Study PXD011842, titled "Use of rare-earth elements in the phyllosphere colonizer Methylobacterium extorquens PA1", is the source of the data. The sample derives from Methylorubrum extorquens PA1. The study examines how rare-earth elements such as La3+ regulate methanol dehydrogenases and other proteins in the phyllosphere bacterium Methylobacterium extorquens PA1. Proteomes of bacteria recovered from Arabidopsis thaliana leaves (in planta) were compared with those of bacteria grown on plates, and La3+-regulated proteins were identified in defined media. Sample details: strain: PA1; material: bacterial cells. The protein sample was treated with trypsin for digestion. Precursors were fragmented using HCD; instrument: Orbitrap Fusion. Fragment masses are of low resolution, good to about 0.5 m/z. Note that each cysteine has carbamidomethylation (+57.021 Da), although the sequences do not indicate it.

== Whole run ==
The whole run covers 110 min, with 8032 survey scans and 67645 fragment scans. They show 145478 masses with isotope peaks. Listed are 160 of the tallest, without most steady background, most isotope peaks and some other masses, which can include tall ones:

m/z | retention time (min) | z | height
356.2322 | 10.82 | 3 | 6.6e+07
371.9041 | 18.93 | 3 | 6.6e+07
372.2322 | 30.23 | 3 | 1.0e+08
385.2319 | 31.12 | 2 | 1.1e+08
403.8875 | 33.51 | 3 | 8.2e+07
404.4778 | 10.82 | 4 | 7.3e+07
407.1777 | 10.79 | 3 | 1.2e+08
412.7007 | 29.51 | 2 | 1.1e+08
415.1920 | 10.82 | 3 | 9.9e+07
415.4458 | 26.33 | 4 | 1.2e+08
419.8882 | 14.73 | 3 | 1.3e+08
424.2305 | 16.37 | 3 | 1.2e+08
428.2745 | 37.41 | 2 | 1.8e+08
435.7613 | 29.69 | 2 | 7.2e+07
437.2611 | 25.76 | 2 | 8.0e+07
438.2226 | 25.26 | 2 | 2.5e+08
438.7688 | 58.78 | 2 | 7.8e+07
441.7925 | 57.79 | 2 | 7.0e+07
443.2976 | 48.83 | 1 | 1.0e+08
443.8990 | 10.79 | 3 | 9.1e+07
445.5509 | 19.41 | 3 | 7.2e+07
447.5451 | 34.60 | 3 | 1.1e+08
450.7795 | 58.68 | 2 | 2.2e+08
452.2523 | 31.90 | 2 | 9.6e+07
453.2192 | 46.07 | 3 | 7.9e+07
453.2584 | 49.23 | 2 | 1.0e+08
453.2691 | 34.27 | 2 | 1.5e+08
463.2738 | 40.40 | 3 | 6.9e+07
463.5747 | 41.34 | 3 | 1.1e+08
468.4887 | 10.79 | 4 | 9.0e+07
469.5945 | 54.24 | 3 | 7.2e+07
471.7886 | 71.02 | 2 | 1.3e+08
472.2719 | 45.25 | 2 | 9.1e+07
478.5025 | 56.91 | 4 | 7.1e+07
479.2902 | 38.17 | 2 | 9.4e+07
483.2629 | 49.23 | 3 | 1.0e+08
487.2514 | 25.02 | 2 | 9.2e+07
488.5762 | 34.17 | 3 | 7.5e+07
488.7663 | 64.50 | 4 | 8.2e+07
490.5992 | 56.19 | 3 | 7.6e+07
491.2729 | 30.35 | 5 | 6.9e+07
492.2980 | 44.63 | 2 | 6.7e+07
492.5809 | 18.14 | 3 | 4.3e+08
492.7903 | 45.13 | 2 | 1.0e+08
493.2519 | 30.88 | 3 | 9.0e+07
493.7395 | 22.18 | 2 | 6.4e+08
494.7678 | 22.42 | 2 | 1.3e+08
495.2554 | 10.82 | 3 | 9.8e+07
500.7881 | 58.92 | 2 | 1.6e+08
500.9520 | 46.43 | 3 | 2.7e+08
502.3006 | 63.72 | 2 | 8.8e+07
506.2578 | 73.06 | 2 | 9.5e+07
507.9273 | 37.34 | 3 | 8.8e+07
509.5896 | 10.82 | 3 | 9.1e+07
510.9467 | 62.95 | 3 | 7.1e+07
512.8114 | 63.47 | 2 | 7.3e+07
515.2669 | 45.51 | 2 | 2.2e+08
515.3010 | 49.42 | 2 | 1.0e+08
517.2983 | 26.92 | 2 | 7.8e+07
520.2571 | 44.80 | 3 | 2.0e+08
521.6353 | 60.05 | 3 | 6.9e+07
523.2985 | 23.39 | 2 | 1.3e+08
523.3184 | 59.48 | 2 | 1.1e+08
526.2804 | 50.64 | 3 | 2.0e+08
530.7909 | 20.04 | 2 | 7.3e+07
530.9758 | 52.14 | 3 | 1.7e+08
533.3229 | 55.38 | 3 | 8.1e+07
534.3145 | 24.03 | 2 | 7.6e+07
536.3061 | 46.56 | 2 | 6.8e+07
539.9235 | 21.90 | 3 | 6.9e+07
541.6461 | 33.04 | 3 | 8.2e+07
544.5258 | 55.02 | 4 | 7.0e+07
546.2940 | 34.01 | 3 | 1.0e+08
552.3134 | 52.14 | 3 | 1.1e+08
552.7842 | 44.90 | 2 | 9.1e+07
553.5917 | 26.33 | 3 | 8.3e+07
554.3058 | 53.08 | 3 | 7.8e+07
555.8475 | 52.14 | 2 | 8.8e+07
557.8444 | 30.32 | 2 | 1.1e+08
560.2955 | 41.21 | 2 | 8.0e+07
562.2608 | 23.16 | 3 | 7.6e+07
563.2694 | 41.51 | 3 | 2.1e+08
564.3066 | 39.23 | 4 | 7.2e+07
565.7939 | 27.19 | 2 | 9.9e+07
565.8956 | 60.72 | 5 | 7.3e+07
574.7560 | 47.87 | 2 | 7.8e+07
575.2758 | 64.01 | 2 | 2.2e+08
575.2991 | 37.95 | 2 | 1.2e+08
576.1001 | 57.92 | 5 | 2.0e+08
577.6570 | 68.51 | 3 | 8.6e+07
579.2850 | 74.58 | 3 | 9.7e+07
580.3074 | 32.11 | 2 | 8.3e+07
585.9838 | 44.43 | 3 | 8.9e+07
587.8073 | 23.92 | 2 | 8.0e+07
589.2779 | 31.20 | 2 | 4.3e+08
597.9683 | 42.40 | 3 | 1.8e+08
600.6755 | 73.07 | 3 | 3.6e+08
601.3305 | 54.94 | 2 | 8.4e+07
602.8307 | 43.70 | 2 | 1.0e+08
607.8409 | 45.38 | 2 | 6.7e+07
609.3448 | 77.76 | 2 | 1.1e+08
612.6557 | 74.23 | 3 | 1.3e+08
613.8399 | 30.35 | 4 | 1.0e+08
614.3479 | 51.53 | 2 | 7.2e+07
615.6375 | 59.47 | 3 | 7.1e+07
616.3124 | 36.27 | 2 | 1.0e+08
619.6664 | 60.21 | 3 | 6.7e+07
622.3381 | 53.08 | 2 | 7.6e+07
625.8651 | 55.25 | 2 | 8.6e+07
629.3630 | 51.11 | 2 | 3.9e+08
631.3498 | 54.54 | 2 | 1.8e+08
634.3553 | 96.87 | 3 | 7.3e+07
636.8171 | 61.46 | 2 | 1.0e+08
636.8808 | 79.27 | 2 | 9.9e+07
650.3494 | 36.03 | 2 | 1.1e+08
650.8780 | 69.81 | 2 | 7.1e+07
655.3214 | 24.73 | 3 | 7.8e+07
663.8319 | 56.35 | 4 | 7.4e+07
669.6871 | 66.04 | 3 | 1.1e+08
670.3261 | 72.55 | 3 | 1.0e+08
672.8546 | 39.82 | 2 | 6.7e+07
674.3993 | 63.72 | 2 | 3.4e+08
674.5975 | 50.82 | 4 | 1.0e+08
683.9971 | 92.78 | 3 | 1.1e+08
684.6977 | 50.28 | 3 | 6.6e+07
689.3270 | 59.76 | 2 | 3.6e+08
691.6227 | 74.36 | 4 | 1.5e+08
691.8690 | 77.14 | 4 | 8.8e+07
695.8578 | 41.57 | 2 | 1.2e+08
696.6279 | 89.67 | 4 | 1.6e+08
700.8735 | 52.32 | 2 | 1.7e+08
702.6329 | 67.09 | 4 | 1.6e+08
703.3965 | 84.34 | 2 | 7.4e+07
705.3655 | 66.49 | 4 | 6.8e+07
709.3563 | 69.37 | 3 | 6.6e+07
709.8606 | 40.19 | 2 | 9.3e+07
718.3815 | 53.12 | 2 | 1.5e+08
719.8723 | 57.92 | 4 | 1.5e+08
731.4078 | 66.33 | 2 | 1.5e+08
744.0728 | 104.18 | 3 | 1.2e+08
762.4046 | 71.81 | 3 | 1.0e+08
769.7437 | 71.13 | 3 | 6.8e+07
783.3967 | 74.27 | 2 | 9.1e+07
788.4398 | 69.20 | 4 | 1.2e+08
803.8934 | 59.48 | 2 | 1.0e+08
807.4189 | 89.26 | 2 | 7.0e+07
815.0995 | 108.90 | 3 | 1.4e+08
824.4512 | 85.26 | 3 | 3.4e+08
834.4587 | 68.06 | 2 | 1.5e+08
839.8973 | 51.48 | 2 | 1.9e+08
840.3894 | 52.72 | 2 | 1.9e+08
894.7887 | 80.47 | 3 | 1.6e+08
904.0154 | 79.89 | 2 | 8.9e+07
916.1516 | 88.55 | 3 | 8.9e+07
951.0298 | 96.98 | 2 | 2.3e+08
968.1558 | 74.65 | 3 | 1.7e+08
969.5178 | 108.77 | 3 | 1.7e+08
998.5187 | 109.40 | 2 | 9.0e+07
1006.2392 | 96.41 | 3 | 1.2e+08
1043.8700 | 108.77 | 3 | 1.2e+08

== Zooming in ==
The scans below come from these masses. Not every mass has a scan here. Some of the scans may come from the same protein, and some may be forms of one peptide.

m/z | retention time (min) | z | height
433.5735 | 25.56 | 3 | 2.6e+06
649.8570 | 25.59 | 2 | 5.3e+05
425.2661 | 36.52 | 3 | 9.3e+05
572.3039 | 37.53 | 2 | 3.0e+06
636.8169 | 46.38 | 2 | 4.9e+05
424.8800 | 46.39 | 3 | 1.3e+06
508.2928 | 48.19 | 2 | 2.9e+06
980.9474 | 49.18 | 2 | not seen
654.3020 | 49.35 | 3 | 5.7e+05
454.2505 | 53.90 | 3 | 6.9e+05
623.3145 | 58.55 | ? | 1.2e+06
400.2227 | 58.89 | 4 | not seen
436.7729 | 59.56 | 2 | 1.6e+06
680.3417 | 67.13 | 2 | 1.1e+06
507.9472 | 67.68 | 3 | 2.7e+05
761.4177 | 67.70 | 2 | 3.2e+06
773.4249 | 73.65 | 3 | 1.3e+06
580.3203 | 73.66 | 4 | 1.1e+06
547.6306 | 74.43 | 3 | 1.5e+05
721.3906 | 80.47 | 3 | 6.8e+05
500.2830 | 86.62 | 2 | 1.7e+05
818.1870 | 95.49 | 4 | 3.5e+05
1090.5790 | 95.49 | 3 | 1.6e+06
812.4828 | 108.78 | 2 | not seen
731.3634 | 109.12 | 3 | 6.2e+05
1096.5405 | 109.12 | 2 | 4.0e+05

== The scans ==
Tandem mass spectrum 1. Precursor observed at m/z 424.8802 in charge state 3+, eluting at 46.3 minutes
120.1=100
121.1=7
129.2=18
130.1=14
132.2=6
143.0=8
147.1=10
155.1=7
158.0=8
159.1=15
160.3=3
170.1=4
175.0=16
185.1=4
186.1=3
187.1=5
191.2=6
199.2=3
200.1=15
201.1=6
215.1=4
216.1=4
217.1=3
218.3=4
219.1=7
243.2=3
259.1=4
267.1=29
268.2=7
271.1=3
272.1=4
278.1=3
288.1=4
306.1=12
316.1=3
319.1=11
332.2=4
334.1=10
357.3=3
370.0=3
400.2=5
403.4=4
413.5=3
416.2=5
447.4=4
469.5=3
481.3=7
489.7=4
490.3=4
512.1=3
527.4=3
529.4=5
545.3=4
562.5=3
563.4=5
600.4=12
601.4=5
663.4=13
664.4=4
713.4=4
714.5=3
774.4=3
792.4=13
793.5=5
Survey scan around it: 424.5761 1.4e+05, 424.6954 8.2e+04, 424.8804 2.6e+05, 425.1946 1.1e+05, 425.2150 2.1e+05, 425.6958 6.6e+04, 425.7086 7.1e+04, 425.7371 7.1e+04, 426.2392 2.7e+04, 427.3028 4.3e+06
Fragment matches: 147.1 y1 +K, 319.1 y3 +AT, 447.4 y4 +K, 663.4 y6 +TD, 332.2 y6(2+), 792.4 y7 +E, 563.4 y9(2+) +FW, 129.2 y1-H2O, 120.1 imm F, 159.1 imm W, 664.4 y6 iso1, 793.5 y7 iso1
Proposed peptide: FFWETDKATK (0.99)
Protein: Glycine--tRNA ligase beta subunit (glyS, B7KUK7, Methylorubrum extorquens)

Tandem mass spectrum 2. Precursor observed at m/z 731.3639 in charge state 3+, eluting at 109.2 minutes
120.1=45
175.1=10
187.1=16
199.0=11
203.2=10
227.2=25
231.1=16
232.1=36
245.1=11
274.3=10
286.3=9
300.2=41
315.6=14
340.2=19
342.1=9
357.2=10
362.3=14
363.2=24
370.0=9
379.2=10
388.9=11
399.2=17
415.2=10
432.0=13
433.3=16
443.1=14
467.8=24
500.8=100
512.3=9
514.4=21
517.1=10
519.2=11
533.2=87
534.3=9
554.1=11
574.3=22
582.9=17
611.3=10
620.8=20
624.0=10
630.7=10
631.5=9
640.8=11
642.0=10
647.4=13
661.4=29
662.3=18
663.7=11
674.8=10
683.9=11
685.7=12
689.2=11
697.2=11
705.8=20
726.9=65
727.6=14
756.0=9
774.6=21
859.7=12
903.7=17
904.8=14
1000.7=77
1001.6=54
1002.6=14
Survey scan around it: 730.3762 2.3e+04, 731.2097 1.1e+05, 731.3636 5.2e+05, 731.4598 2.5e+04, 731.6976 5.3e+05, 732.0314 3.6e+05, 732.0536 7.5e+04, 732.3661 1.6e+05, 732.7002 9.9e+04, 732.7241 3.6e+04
Fragment matches: 175.1 y1 +R, 232.1 y2 +G, 363.2 y3 +M, 533.2 y5 +GL, 661.4 y6 +Q, 774.6 y7 +L, 903.7 y8 +E, 1000.7 y9 +P, 500.8 y9(2+), 574.3 y10(2+) +F, 187.1 b2 +AD, 300.2 b3 +L, 399.2 b4 +V, 611.3 b6-H2O, 120.1 imm F, 534.3 y5 iso1, 1001.6 y9 iso1
Proposed peptide: ADLVTEMVGEFPELQGLMGR (0.99)
Protein: Glycine--tRNA ligase beta subunit (glyS, B7KUK7, Methylorubrum extorquens)

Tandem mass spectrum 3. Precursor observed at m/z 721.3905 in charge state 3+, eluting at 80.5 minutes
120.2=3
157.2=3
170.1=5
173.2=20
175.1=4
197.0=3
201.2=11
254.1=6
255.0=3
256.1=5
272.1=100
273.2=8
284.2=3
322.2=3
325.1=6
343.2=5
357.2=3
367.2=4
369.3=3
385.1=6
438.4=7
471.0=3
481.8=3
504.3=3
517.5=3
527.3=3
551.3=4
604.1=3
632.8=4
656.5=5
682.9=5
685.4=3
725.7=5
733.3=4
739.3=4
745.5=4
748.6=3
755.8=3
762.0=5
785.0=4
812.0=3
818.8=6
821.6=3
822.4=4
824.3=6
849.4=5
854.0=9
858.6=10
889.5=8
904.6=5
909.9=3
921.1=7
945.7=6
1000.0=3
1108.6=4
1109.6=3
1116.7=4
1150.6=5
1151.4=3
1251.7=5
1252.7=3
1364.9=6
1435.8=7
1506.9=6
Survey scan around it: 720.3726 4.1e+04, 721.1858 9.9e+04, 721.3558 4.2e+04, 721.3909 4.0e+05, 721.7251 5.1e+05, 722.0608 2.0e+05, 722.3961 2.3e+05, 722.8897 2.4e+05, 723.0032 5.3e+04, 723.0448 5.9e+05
Fragment matches: 175.1 y1 +R, 858.6 y8, 1108.6 y10 +HI, 1364.9 y13 +NAA, 682.9 y13(2+), 762.0 y15(2+) +TG, 854.0 y17(2+) +AI, 889.5 y18(2+) +A, 201.2 b2 +SL, 385.1 b4 +AL, 527.3 b6 +AA, 157.2 y1-H2O, 367.2 b4-H2O, 438.4 b5-H2O, 173.2 a2, 272.1 y2 or b3, 1109.6 y10 iso1
Proposed peptide: SLALAAITGNAAHIIATDADPR (0.99)
Protein: RsmB/NOP family class I SAM-dependent RNA methyltransferase (KEC54_16365, A0AAX3W9R4, Methylorubrum extorquens)

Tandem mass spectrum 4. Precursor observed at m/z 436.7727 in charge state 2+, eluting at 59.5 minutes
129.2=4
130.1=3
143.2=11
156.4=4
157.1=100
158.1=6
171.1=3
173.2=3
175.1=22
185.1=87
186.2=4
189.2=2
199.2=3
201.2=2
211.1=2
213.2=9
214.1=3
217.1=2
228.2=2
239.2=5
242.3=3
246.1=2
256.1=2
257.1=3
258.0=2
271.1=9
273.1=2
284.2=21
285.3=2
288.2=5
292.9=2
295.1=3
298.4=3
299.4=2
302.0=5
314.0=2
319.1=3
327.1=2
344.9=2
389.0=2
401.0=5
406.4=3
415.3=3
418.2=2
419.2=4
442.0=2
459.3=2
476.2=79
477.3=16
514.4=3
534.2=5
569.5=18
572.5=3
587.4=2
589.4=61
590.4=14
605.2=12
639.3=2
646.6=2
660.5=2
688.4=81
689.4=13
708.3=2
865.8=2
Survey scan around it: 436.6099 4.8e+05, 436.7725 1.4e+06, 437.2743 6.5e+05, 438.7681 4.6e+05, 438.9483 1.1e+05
Fragment matches: 175.1 y1 +R, 288.2 y2 +L, 419.2 y3 +M, 476.2 y4 +G, 589.4 y5 +I, 295.1 y5(2+), 688.4 y6 +V, 185.1 b2 +AI, 284.2 b3 +V, 271.1 y2-NH3, 256.1 a3, 157.1 a2 or y1-H2O, 477.3 y4 iso1, 590.4 y5 iso1, 689.4 y6 iso1
Proposed peptide: AIVIGMLR (0.99)
Protein: RsmB/NOP family class I SAM-dependent RNA methyltransferase (KEC54_16365, A0AAX3W9R4, Methylorubrum extorquens)

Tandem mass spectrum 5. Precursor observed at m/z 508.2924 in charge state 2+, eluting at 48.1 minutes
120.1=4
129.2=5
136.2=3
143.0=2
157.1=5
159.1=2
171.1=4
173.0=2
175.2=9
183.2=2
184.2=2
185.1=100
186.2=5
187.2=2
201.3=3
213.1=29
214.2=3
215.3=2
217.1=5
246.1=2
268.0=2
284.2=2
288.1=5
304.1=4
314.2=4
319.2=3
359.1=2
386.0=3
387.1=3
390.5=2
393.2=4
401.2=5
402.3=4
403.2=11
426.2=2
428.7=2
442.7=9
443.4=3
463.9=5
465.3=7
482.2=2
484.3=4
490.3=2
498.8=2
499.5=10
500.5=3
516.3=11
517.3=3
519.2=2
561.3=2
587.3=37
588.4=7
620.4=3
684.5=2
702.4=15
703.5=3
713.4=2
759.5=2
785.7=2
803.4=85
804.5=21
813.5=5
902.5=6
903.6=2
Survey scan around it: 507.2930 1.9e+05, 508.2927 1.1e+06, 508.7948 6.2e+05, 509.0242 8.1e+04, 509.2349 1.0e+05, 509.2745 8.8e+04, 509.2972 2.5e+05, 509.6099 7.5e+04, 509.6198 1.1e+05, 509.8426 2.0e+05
Fragment matches: 175.2 y1 +R, 304.1 y2 +E, 403.2 y3 +V, 516.3 y4 +L, 587.3 y5 +A, 702.4 y6 +D, 803.4 y7 +T, 902.5 y8 +V, 213.1 b2 +LV, 314.2 b3 +T, 157.1 y1-H2O, 442.7 y8-H2O(2+), 482.2 b5-H2O, 185.1 a2, 813.5 a8, 499.5 parent-H2O(2+), 517.3 y4 iso1, 588.4 y5 iso1, 703.5 y6 iso1, 804.5 y7 iso1, 903.6 y8 iso1
Proposed peptide: LVTDALVER (0.99)
Protein: Glycine--tRNA ligase beta subunit (glyS, B7KUK7, Methylorubrum extorquens)

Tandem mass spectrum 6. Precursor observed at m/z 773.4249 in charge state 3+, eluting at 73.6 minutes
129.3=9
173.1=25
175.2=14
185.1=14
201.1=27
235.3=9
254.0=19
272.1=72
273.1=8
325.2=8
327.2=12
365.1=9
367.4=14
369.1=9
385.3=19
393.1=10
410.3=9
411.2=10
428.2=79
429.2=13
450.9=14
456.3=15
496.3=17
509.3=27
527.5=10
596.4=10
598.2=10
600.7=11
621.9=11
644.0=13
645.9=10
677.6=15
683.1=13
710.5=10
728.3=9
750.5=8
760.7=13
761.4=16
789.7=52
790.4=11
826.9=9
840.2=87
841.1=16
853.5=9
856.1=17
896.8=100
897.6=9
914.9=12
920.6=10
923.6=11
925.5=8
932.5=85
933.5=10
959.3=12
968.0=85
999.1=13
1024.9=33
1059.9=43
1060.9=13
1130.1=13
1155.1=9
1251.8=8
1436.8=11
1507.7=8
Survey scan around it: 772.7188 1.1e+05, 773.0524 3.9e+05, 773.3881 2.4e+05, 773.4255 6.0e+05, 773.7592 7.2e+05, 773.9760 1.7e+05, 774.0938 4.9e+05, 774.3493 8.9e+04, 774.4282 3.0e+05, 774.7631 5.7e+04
Against scan 3, this peptide measures about 156.10 Da heavier. Shared peaks include scan 3's b2, b4 and y1. Moved by the same mass, divided by the ion's charge: scan 3's y13(2+) to 761.4 (y14(2+) here), y15(2+) to 840.2 (y16(2+) here).
Fragment matches: 175.2 y1 +R, 428.2 y3 +PR, 761.4 y14(2+), 789.7 y15(2+) +G, 840.2 y16(2+) +T, 896.8 y17(2+) +I, 598.2 y17(3+), 621.9 y18(3+) +A, 683.1 y20(3+) +LA, 1059.9 y21(2+) +A, 201.1 b2 +SL, 272.1 b3 +A, 385.3 b4 +L, 456.3 b5 +A, 596.4 b13(2+), 410.3 y3-H2O, 411.2 y3-NH3, 254.0 b3-H2O, 509.3 b6-H2O, 644.0 b14-H2O(2+), 173.1 a2, 429.2 y3 iso1
Proposed peptide: SLALAAITGNAAHIIATDADPRR (0.99)
Protein: RsmB/NOP family class I SAM-dependent RNA methyltransferase (KEC54_16365, A0AAX3W9R4, Methylorubrum extorquens)

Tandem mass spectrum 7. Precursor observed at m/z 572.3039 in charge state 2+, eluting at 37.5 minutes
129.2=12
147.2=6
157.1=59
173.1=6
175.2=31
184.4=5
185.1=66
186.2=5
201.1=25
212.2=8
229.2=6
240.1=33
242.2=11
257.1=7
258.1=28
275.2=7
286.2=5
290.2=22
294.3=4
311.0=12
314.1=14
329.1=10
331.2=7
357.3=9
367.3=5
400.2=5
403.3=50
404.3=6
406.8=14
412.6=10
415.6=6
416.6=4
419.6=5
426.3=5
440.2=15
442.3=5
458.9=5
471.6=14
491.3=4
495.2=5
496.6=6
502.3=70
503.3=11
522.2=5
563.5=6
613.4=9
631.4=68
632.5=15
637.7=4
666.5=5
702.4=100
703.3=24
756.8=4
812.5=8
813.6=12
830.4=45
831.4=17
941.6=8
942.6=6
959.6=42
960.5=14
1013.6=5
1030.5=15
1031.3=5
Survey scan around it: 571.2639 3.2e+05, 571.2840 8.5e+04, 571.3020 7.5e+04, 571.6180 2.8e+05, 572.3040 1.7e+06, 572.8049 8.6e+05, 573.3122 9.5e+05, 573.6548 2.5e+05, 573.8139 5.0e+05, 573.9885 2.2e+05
Fragment matches: 175.2 y1 +R, 290.2 y2 +D, 403.3 y3 +L, 502.3 y4 +V, 631.4 y5 +E, 702.4 y6 +A, 830.4 y7 +Q, 959.6 y8 +E, 1030.5 y9 +A, 185.1 b2 +LA, 314.1 b3 +E, 442.3 b4 +Q, 613.4 y5-H2O, 812.5 y7-H2O, 406.8 y7-H2O(2+), 157.1 a2, 286.2 a3, 404.3 y3 iso1, 503.3 y4 iso1, 632.5 y5 iso1, 703.3 y6 iso1, 831.4 y7 iso1, 960.5 y8 iso1, 1031.3 y9 iso1
Proposed peptide: LAEQAEVLDR (0.99)
Protein: RsmB/NOP family class I SAM-dependent RNA methyltransferase (KEC54_16365, A0AAX3W9R4, Methylorubrum extorquens)

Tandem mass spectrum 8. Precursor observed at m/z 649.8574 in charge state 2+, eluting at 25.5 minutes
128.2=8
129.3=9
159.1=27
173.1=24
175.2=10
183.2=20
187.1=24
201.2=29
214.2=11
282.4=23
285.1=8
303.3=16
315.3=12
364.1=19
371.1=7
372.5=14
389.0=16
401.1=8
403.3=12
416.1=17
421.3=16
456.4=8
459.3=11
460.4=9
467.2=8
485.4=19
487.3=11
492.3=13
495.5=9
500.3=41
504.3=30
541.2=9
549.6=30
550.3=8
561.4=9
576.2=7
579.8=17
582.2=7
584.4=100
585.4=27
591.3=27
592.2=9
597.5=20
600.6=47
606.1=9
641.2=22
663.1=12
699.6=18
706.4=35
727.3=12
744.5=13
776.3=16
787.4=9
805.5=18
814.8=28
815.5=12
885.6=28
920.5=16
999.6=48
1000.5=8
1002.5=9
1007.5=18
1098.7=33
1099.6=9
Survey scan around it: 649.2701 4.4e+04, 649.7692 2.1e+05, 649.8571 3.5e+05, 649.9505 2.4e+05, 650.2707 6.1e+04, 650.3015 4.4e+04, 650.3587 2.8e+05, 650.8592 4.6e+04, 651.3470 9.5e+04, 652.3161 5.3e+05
Fragment matches: 303.3 y2 +RK, 487.3 y4 +AL, 584.4 y5 +P, 699.6 y6 +D, 814.8 y7 +D, 885.6 y8 +A, 999.6 y9 +N, 500.3 y9(2+), 1098.7 y10 +V, 201.2 b2 +VT, 485.4 b5 +VNA, 129.3 y1-H2O, 285.1 y2-H2O, 183.2 b2-H2O, 282.4 b3-H2O, 582.2 b6-H2O, 173.1 a2, 600.6 y11(2+) or b6, 641.2 parent-H2O(2+), 585.4 y5 iso1, 1000.5 y9 iso1, 1099.6 y10 iso1
Proposed peptide: VTVNADDPALRK (0.99)
Protein: Glycine--tRNA ligase beta subunit (glyS, B7KUK7, Methylorubrum extorquens)

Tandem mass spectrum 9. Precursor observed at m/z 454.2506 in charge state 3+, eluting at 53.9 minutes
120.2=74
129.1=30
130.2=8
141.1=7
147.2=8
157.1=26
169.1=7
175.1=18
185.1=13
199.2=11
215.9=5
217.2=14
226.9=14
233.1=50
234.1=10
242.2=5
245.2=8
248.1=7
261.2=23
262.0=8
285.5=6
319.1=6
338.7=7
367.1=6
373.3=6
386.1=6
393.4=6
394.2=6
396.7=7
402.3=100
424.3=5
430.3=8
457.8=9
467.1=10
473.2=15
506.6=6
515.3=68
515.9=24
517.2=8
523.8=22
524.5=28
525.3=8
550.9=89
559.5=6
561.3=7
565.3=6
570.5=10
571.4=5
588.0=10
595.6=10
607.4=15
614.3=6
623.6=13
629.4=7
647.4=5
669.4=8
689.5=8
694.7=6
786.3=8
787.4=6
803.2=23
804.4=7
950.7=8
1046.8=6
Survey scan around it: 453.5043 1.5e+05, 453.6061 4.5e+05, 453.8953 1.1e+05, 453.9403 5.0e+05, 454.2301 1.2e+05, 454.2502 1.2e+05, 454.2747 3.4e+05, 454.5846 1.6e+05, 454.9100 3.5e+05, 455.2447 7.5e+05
Fragment matches: 175.1 y1 +R, 430.3 y3 +VR, 803.2 y6 +PFE, 402.3 y6(2+), 467.1 y7(2+) +E, 515.3 y8(2+) +P, 550.9 y9(2+) +A, 607.4 y10(2+) +L, 261.2 b2 +FL, 157.1 y1-H2O, 689.5 y5-NH3, 319.1 b6-H2O(2+), 233.1 a2, 120.2 imm F, 804.4 y6 iso1
Proposed peptide: FLAPEPFEVRR (0.99)
Protein: Glycine--tRNA ligase beta subunit (glyS, B7KUK7, Methylorubrum extorquens)

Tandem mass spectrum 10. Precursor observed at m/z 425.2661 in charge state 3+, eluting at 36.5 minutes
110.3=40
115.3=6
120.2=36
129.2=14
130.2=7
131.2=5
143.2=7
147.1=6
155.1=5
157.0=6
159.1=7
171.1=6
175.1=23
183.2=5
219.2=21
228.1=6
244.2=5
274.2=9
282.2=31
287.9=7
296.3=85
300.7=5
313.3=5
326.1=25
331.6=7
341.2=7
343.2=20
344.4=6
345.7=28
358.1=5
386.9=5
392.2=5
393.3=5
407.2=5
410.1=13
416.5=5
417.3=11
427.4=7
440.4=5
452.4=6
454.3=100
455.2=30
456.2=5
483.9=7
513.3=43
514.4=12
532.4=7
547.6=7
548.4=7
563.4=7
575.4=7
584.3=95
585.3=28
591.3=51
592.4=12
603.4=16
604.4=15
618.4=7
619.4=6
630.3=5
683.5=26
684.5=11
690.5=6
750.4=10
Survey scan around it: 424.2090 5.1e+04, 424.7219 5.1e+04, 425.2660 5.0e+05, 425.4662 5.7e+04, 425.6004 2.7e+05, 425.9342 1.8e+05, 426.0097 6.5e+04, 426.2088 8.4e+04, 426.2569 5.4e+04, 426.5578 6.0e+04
Fragment matches: 175.1 y1 +R, 343.2 y3 +PA, 513.3 y5 +GL, 584.3 y6 +A, 683.5 y7 +V, 341.2 b3 +RLA, 171.1 b3(2+), 454.3 b4 +L, 591.3 b5 +H, 296.3 b5(2+), 690.5 b6 +V, 345.7 b6(2+), 410.1 b8(2+) +AG, 326.1 y3-NH3, 313.3 a3, 455.2 b4 iso1, 514.4 y5 iso1, 585.3 y6 iso1, 592.4 b5 iso1, 684.5 y7 iso1
Proposed peptide: RLALHVAGLPAR (0.99)
Protein: Glycine--tRNA ligase beta subunit (glyS, B7KUK7, Methylorubrum extorquens)

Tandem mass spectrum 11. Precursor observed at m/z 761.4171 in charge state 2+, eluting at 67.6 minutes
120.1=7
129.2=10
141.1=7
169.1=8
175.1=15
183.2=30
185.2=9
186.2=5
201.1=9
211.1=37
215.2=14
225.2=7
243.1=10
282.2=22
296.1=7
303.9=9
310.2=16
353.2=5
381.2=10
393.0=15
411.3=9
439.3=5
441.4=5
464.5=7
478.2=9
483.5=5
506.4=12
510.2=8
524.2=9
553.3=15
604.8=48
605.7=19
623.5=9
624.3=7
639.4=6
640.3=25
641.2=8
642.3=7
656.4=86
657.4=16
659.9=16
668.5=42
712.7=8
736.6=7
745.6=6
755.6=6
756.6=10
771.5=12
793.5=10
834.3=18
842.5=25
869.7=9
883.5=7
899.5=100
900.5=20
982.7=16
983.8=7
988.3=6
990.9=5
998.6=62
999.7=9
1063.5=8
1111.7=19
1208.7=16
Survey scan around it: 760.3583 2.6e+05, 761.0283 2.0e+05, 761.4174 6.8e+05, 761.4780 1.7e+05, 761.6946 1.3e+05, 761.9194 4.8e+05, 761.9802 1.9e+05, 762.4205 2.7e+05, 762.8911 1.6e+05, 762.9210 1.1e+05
Fragment matches: 175.1 y1 +R, 656.4 y6, 771.5 y7 +D, 842.5 y8 +A, 899.5 y9 +G, 998.6 y10 +V, 1111.7 y11 +L, 1208.7 y12 +P, 604.8 y12(2+), 640.3 y13(2+) +A, 243.1 b2 +EI, 411.3 b4 +AP, 623.5 b6 +LV, 639.4 y6-NH3, 441.4 y9-H2O(2+), 225.2 b2-H2O, 506.4 b5-H2O, 215.2 a2, 657.4 y6 iso1, 900.5 y9 iso1, 999.7 y10 iso1
Proposed peptide: EIAPLVGADPALAER (0.99)
Protein: a variant or close relative of Glycine--tRNA ligase beta subunit (glyS, B7KUK7, Methylorubrum extorquens)

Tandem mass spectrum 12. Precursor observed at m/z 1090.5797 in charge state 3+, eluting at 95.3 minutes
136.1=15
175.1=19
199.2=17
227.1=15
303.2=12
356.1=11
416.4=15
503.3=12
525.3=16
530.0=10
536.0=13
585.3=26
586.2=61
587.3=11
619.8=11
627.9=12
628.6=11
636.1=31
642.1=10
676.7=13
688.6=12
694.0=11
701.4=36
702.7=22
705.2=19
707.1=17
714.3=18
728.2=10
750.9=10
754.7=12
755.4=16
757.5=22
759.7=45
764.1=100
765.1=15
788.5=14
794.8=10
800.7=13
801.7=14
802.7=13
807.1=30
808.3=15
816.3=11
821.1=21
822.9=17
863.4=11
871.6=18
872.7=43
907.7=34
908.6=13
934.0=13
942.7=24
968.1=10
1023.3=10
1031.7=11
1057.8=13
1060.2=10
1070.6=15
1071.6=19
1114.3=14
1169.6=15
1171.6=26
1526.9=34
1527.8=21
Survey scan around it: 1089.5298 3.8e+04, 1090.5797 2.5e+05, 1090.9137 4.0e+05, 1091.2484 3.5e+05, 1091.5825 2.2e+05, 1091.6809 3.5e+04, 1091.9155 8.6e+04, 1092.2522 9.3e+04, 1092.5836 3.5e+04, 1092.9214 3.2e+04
Fragment matches: 175.1 y1 +R, 303.2 y2 +Q, 416.4 y3 +L, 586.2 y5 +GL, 701.4 y6 +D, 800.7 y7 +V, 871.6 y8 +A, 942.7 y9 +A, 1057.8 y10 +D, 1171.6 y11 +N, 1526.9 y14 +PEE, 764.1 y14(2+), 227.1 b2 +LL, 907.7 b9, 1070.6 b10 +Y, 536.0 b10(2+), 1169.6 b11 +V, 636.1 b12(2+) +T, 759.7 b14(2+) +CS, 816.3 b15(2+) +L, 872.7 b16(2+) +L, 807.1 b15-H2O(2+), 199.2 a2, 136.1 imm Y, 587.3 y5 iso1, 908.6 b9 iso1, 1527.8 y14 iso1
Proposed peptide: LLRPGGTLVYVTCSLLPEENDAAVDGLLQR (0.99)
Protein: a variant or close relative of RsmB/NOP family class I SAM-dependent RNA methyltransferase (KEC54_16365, A0AAX3W9R4, Methylorubrum extorquens)

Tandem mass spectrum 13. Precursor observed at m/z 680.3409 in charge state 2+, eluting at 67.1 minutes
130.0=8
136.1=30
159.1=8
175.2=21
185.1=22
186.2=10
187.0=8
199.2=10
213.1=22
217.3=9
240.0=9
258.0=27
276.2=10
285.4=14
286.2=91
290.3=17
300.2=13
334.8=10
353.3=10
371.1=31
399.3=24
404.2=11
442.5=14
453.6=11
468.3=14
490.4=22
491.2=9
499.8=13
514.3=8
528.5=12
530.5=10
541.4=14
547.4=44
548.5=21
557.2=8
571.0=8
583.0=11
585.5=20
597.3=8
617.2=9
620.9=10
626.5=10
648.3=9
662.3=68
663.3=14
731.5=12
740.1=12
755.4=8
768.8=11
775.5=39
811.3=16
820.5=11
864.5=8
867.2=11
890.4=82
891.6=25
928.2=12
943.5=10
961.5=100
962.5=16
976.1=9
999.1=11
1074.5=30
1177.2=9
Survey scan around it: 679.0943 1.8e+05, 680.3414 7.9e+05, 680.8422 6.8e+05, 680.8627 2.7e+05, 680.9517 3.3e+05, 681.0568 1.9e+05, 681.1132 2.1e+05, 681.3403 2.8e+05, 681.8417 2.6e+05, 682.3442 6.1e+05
Fragment matches: 175.2 y1 +R, 290.3 y2 +D, 490.4 y4 +TV, 547.4 y5 +G, 662.3 y6 +D, 775.5 y7 +L, 890.4 y8 +D, 961.5 y9 +A, 1074.5 y10 +L, 286.2 b3 +ADV, 399.3 b4 +L, 159.1 a2, 943.5 y9-H2O or a10, 491.2 y4 iso1, 548.5 y5 iso1, 663.3 y6 iso1, 891.6 y8 iso1, 962.5 y9 iso1
Proposed peptide: ADVLADLDGTVDR (0.99)
Protein: RsmB/NOP family class I SAM-dependent RNA methyltransferase (KEC54_16365, A0AAX3W9R4, Methylorubrum extorquens)

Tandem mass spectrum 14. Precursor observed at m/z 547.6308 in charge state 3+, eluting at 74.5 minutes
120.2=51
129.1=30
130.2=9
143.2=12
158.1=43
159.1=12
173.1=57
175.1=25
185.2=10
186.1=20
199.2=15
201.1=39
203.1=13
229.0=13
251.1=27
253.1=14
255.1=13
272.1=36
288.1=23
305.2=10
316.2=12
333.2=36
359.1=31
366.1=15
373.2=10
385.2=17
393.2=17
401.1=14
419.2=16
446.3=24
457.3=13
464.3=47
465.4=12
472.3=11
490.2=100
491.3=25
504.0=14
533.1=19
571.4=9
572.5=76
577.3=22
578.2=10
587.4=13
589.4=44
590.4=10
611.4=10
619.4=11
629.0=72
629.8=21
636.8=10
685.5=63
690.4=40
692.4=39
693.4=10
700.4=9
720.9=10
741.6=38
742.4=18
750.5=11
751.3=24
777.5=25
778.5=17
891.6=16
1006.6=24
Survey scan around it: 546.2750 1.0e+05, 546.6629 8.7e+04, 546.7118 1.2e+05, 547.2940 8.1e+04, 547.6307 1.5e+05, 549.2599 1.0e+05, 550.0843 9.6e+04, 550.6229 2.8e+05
Fragment matches: 175.1 y1 +R, 393.2 y3 +FA, 464.3 y4 +A, 577.3 y5 +L, 692.4 y6 +D, 891.6 y8 +AK, 1006.6 y9 +D, 504.0 y9(2+), 572.5 y10(2+) +H, 629.0 y11(2+) +L, 685.5 y12(2+) +I, 272.1 b2 +(carb)-DI, 385.2 b3 +I, 750.5 b6 +LHD, 533.1 b9(2+) +AKD, 589.4 b10(2+) +L, 446.3 y8(2+) or y4-H2O, 120.2 imm F, 465.4 y4 iso1, 578.2 y5 iso1, 693.4 y6 iso1
Proposed peptide: (carb)-DIILHDAKDLAFAR (0.85); alternatively none of these (0.15)
Protein: Glycine--tRNA ligase beta subunit (glyS, B7KUK7, Methylorubrum extorquens)

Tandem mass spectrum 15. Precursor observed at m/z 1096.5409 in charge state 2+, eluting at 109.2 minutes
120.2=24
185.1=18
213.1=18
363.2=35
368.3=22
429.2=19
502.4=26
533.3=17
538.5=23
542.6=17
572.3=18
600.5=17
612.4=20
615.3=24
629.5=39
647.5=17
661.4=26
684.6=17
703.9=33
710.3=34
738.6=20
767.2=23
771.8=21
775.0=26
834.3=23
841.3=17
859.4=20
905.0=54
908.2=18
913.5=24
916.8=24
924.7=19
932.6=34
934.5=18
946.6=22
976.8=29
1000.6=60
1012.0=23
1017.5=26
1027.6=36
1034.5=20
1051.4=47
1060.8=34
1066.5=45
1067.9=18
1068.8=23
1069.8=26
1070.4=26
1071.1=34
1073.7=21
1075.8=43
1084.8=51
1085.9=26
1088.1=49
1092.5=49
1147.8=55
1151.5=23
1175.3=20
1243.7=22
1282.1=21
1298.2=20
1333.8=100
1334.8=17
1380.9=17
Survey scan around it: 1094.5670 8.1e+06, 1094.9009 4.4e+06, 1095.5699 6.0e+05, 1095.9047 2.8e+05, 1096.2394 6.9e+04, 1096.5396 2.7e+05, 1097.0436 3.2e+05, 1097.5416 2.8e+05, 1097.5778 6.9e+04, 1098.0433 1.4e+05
The same neutral mass as scan 2, in a different charge state and at about the same time. Shared peaks include that scan's y3, y5, y6 and y9.
Fragment matches: 363.2 y3 +MGR, 533.3 y5 +GL, 661.4 y6 +Q, 1000.6 y9 +PEL, 1147.8 y10 +F, 1333.8 y12 +GE, 629.5 b6, 859.4 b8 +MV, 612.4 b6-NH3, 1027.6 b10-H2O, 120.2 imm F, 1334.8 y12 iso1
Proposed peptide: ADLVTEMVGEFPELQGLMGR (0.99)
Protein: Glycine--tRNA ligase beta subunit (glyS, B7KUK7, Methylorubrum extorquens)

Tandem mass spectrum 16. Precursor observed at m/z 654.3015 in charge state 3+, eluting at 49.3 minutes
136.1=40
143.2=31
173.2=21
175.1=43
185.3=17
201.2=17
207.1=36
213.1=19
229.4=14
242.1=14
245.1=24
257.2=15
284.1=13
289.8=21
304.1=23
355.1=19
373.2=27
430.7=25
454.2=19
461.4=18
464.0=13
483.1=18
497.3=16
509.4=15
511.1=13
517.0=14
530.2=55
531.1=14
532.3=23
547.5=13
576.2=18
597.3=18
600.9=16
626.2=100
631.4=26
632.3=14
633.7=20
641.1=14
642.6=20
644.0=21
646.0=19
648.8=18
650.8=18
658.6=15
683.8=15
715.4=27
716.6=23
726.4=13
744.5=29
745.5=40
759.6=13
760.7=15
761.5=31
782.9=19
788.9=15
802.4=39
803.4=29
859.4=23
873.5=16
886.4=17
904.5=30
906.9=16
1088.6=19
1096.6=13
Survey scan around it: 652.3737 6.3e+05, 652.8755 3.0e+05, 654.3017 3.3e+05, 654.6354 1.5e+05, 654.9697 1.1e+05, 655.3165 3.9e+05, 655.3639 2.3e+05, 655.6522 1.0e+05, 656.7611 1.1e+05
Fragment matches: 175.1 y1 +R, 304.1 y2 +E, 530.2 y4 +PE, 715.4 y6 +GQ, 802.4 y7 +S, 873.5 y8 +A, 509.4 b10(2+), 1088.6 b11 +A, 886.4 b9-H2O, 207.1 a2, 136.1 imm Y, 531.1 y4 iso1
Proposed peptide: AYDEAPDAALAASGQPEER (0.90)
Protein: Glycine--tRNA ligase beta subunit (glyS, B7KUK7, Methylorubrum extorquens)

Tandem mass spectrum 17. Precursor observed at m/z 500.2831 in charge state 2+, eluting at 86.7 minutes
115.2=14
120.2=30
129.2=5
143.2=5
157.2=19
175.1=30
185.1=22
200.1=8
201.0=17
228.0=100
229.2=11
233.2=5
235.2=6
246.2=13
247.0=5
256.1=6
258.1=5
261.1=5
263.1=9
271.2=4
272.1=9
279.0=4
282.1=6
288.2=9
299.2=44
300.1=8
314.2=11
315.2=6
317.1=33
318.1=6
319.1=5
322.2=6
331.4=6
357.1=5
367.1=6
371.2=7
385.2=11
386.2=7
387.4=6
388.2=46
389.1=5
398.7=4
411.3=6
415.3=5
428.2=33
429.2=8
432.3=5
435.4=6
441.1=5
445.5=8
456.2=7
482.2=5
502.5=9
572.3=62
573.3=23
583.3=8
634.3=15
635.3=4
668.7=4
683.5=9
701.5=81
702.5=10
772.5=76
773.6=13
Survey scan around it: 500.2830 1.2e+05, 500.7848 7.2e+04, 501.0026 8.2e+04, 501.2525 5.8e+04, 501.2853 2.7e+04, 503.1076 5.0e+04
Fragment matches: 175.1 y1 +R, 246.2 y2 +A, 317.1 y3 +A, 388.2 y4 +A, 572.3 y6 +AL, 701.5 y7 +E, 772.5 y8 +A, 115.2 b1 +(carb)-A, 228.0 b2 +L, 299.2 b3 +A, 428.2 b4 +E, 157.2 y1-H2O, 371.2 y4-NH3, 200.1 a2, 271.2 a3, 683.5 b7 or y7-H2O, 389.1 y4 iso1, 429.2 b4 iso1, 573.3 y6 iso1, 702.5 y7 iso1, 773.6 y8 iso1
Proposed peptide: (carb)-ALAEALAAAR (0.85); alternatively none of these (0.15)
Protein: Glycine--tRNA ligase beta subunit (glyS, B7KUK7, Methylorubrum extorquens)

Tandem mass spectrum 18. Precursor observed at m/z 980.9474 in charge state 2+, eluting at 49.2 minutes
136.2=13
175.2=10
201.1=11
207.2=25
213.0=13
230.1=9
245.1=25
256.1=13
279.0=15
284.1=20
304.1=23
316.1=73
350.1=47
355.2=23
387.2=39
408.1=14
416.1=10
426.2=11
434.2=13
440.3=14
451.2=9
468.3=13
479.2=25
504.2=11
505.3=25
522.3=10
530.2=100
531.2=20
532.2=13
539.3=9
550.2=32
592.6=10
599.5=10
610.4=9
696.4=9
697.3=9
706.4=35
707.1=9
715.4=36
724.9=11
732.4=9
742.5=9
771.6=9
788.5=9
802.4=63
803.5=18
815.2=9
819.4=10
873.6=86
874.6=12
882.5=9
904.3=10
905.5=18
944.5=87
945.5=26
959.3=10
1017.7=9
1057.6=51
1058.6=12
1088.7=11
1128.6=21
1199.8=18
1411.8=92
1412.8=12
Same neutral mass as scan 16, in a different charge state and at about the same time. Recurring here: that scan's b11, y1, y2, y4, y6, y7 and y8.
Fragment matches: 175.2 y1 +R, 304.1 y2 +E, 530.2 y4 +PE, 715.4 y6 +GQ, 802.4 y7 +S, 873.6 y8 +A, 944.5 y9 +A, 1057.6 y10 +L, 1128.6 y11 +A, 1411.8 y14 +PDA, 706.4 y14(2+), 350.1 b3 +AYD, 479.2 b4 +E, 550.2 b5 +A, 904.3 b9, 1088.7 b11 +LA, 207.2 a2, 451.2 a4, 522.3 a5, 136.2 imm Y, 531.2 y4 iso1, 803.5 y7 iso1, 874.6 y8 iso1, 945.5 y9 iso1, 1058.6 y10 iso1, 1412.8 y14 iso1
Proposed peptide: AYDEAPDAALAASGQPEER (0.99)
Protein: Glycine--tRNA ligase beta subunit (glyS, B7KUK7, Methylorubrum extorquens)

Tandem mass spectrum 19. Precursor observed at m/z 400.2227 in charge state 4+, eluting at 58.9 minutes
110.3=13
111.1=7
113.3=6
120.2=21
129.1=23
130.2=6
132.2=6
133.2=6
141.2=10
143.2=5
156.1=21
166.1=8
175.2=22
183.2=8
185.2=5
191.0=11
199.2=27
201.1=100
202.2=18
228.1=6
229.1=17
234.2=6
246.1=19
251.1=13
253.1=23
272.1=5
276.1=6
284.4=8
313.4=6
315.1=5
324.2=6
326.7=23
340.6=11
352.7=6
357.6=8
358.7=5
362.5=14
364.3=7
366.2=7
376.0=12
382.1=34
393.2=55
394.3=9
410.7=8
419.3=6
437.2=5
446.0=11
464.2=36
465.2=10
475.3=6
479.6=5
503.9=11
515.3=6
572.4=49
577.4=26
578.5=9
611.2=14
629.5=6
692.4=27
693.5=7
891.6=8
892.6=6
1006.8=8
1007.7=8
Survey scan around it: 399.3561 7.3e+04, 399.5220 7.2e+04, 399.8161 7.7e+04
Against scan 14, this peptide measures about 43.01 Da lighter. The peaks in common include scan 14's y1, y3, y4, y5, y6, y8, y9(2+) and y10(2+). Shifted by that mass: that scan's b2 to 229.1.
Fragment matches: 175.2 y1 +R, 246.1 y2 +A, 393.2 y3 +F, 464.2 y4 +A, 577.4 y5 +L, 692.4 y6 +D, 410.7 y7(2+) +K, 891.6 y8 +A, 503.9 y9(2+) +D, 572.4 y10(2+) +H, 382.1 y10(3+), 229.1 b2 +DI, 324.2 b3-H2O, 201.1 a2, 120.2 imm F, 394.3 y3 iso1, 465.2 y4 iso1, 578.5 y5 iso1, 693.5 y6 iso1
Proposed peptide: DIILHDAKDLAFAR (0.99)
Protein: Glycine--tRNA ligase beta subunit (glyS, B7KUK7, Methylorubrum extorquens)

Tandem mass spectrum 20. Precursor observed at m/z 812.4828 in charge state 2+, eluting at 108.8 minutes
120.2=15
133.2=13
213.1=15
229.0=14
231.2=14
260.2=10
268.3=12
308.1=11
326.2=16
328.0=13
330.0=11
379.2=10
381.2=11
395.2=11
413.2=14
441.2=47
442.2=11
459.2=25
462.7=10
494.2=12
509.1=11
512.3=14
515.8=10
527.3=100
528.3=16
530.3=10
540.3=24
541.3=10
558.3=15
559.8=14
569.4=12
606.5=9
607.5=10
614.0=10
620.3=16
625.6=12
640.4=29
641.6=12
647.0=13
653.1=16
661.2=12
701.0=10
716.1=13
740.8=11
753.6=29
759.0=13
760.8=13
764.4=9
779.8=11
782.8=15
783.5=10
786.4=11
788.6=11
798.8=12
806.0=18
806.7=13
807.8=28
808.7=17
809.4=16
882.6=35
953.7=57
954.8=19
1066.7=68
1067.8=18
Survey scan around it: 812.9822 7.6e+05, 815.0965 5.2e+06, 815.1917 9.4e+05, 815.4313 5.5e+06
Fragment matches: 260.2 y2 +IK, 527.3 y5 +PGI, 640.4 y6 +L, 753.6 y7 +I, 882.6 y8 +E, 953.7 y9 +A, 1066.7 y10 +L, 231.2 b2 +ET, 459.2 b4 +LD, 558.3 b5 +V, 213.1 b2-H2O, 326.2 b3-H2O, 441.2 b4-H2O, 540.3 b5-H2O, 530.3 a5, 442.2 b4-H2O iso1, 528.3 y5 iso1, 541.3 b5-H2O iso1, 641.6 y6 iso1, 954.8 y9 iso1, 1067.8 y10 iso1
Proposed peptide: ETLDVLAEILPGIIK (0.99)
Protein: Glycine--tRNA ligase beta subunit (glyS, B7KUK7, Methylorubrum extorquens)

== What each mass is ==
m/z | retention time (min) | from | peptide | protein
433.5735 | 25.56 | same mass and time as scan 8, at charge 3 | VTVNADDPALRK | glyS
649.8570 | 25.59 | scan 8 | VTVNADDPALRK | glyS
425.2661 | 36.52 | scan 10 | RLALHVAGLPAR | glyS
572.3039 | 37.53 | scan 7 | LAEQAEVLDR | RsmB/NOP family class I SAM-dependent RNA methyltransferase (A0AAX3W9R4)
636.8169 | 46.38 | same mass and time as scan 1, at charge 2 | FFWETDKATK | glyS
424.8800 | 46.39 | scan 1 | FFWETDKATK | glyS
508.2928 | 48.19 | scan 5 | LVTDALVER | glyS
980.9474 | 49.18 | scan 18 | AYDEAPDAALAASGQPEER | glyS
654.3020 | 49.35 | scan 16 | AYDEAPDAALAASGQPEER | glyS
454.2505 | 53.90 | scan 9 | FLAPEPFEVRR | glyS
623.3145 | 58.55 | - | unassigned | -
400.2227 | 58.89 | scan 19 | DIILHDAKDLAFAR | glyS
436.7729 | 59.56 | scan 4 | AIVIGMLR | RsmB/NOP family class I SAM-dependent RNA methyltransferase (A0AAX3W9R4)
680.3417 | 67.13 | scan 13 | ADVLADLDGTVDR | RsmB/NOP family class I SAM-dependent RNA methyltransferase (A0AAX3W9R4)
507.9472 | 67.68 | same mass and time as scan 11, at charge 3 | EIAPLVGADPALAER | a variant or close relative of glyS
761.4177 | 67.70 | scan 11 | EIAPLVGADPALAER | a variant or close relative of glyS
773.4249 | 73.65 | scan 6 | SLALAAITGNAAHIIATDADPRR | RsmB/NOP family class I SAM-dependent RNA methyltransferase (A0AAX3W9R4)
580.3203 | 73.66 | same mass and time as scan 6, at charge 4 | SLALAAITGNAAHIIATDADPRR | RsmB/NOP family class I SAM-dependent RNA methyltransferase (A0AAX3W9R4)
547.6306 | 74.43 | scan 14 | (carb)-DIILHDAKDLAFAR | glyS
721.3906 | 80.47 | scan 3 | SLALAAITGNAAHIIATDADPR | RsmB/NOP family class I SAM-dependent RNA methyltransferase (A0AAX3W9R4)
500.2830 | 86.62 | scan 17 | (carb)-ALAEALAAAR | glyS
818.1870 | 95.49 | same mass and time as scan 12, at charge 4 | LLRPGGTLVYVTCSLLPEENDAAVDGLLQR | a variant or close relative of RsmB/NOP family class I SAM-dependent RNA methyltransferase (A0AAX3W9R4)
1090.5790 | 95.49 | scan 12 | LLRPGGTLVYVTCSLLPEENDAAVDGLLQR | a variant or close relative of RsmB/NOP family class I SAM-dependent RNA methyltransferase (A0AAX3W9R4)
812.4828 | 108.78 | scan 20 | ETLDVLAEILPGIIK | glyS
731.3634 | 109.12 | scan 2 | ADLVTEMVGEFPELQGLMGR | glyS
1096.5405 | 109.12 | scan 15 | ADLVTEMVGEFPELQGLMGR | glyS

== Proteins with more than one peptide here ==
- Scans 1, 2, 5, 8, 9, 10, 11, 14, 15, 16, 17, 18, 19 and 20: 11 peptides of Glycine--tRNA ligase beta subunit (glyS, B7KUK7, Methylorubrum extorquens) or of its close relatives.
- Scans 3, 4, 6, 7, 12 and 13: 6 peptides of RsmB/NOP family class I SAM-dependent RNA methyltransferase (KEC54_16365, A0AAX3W9R4, Methylorubrum extorquens) or of its close relatives.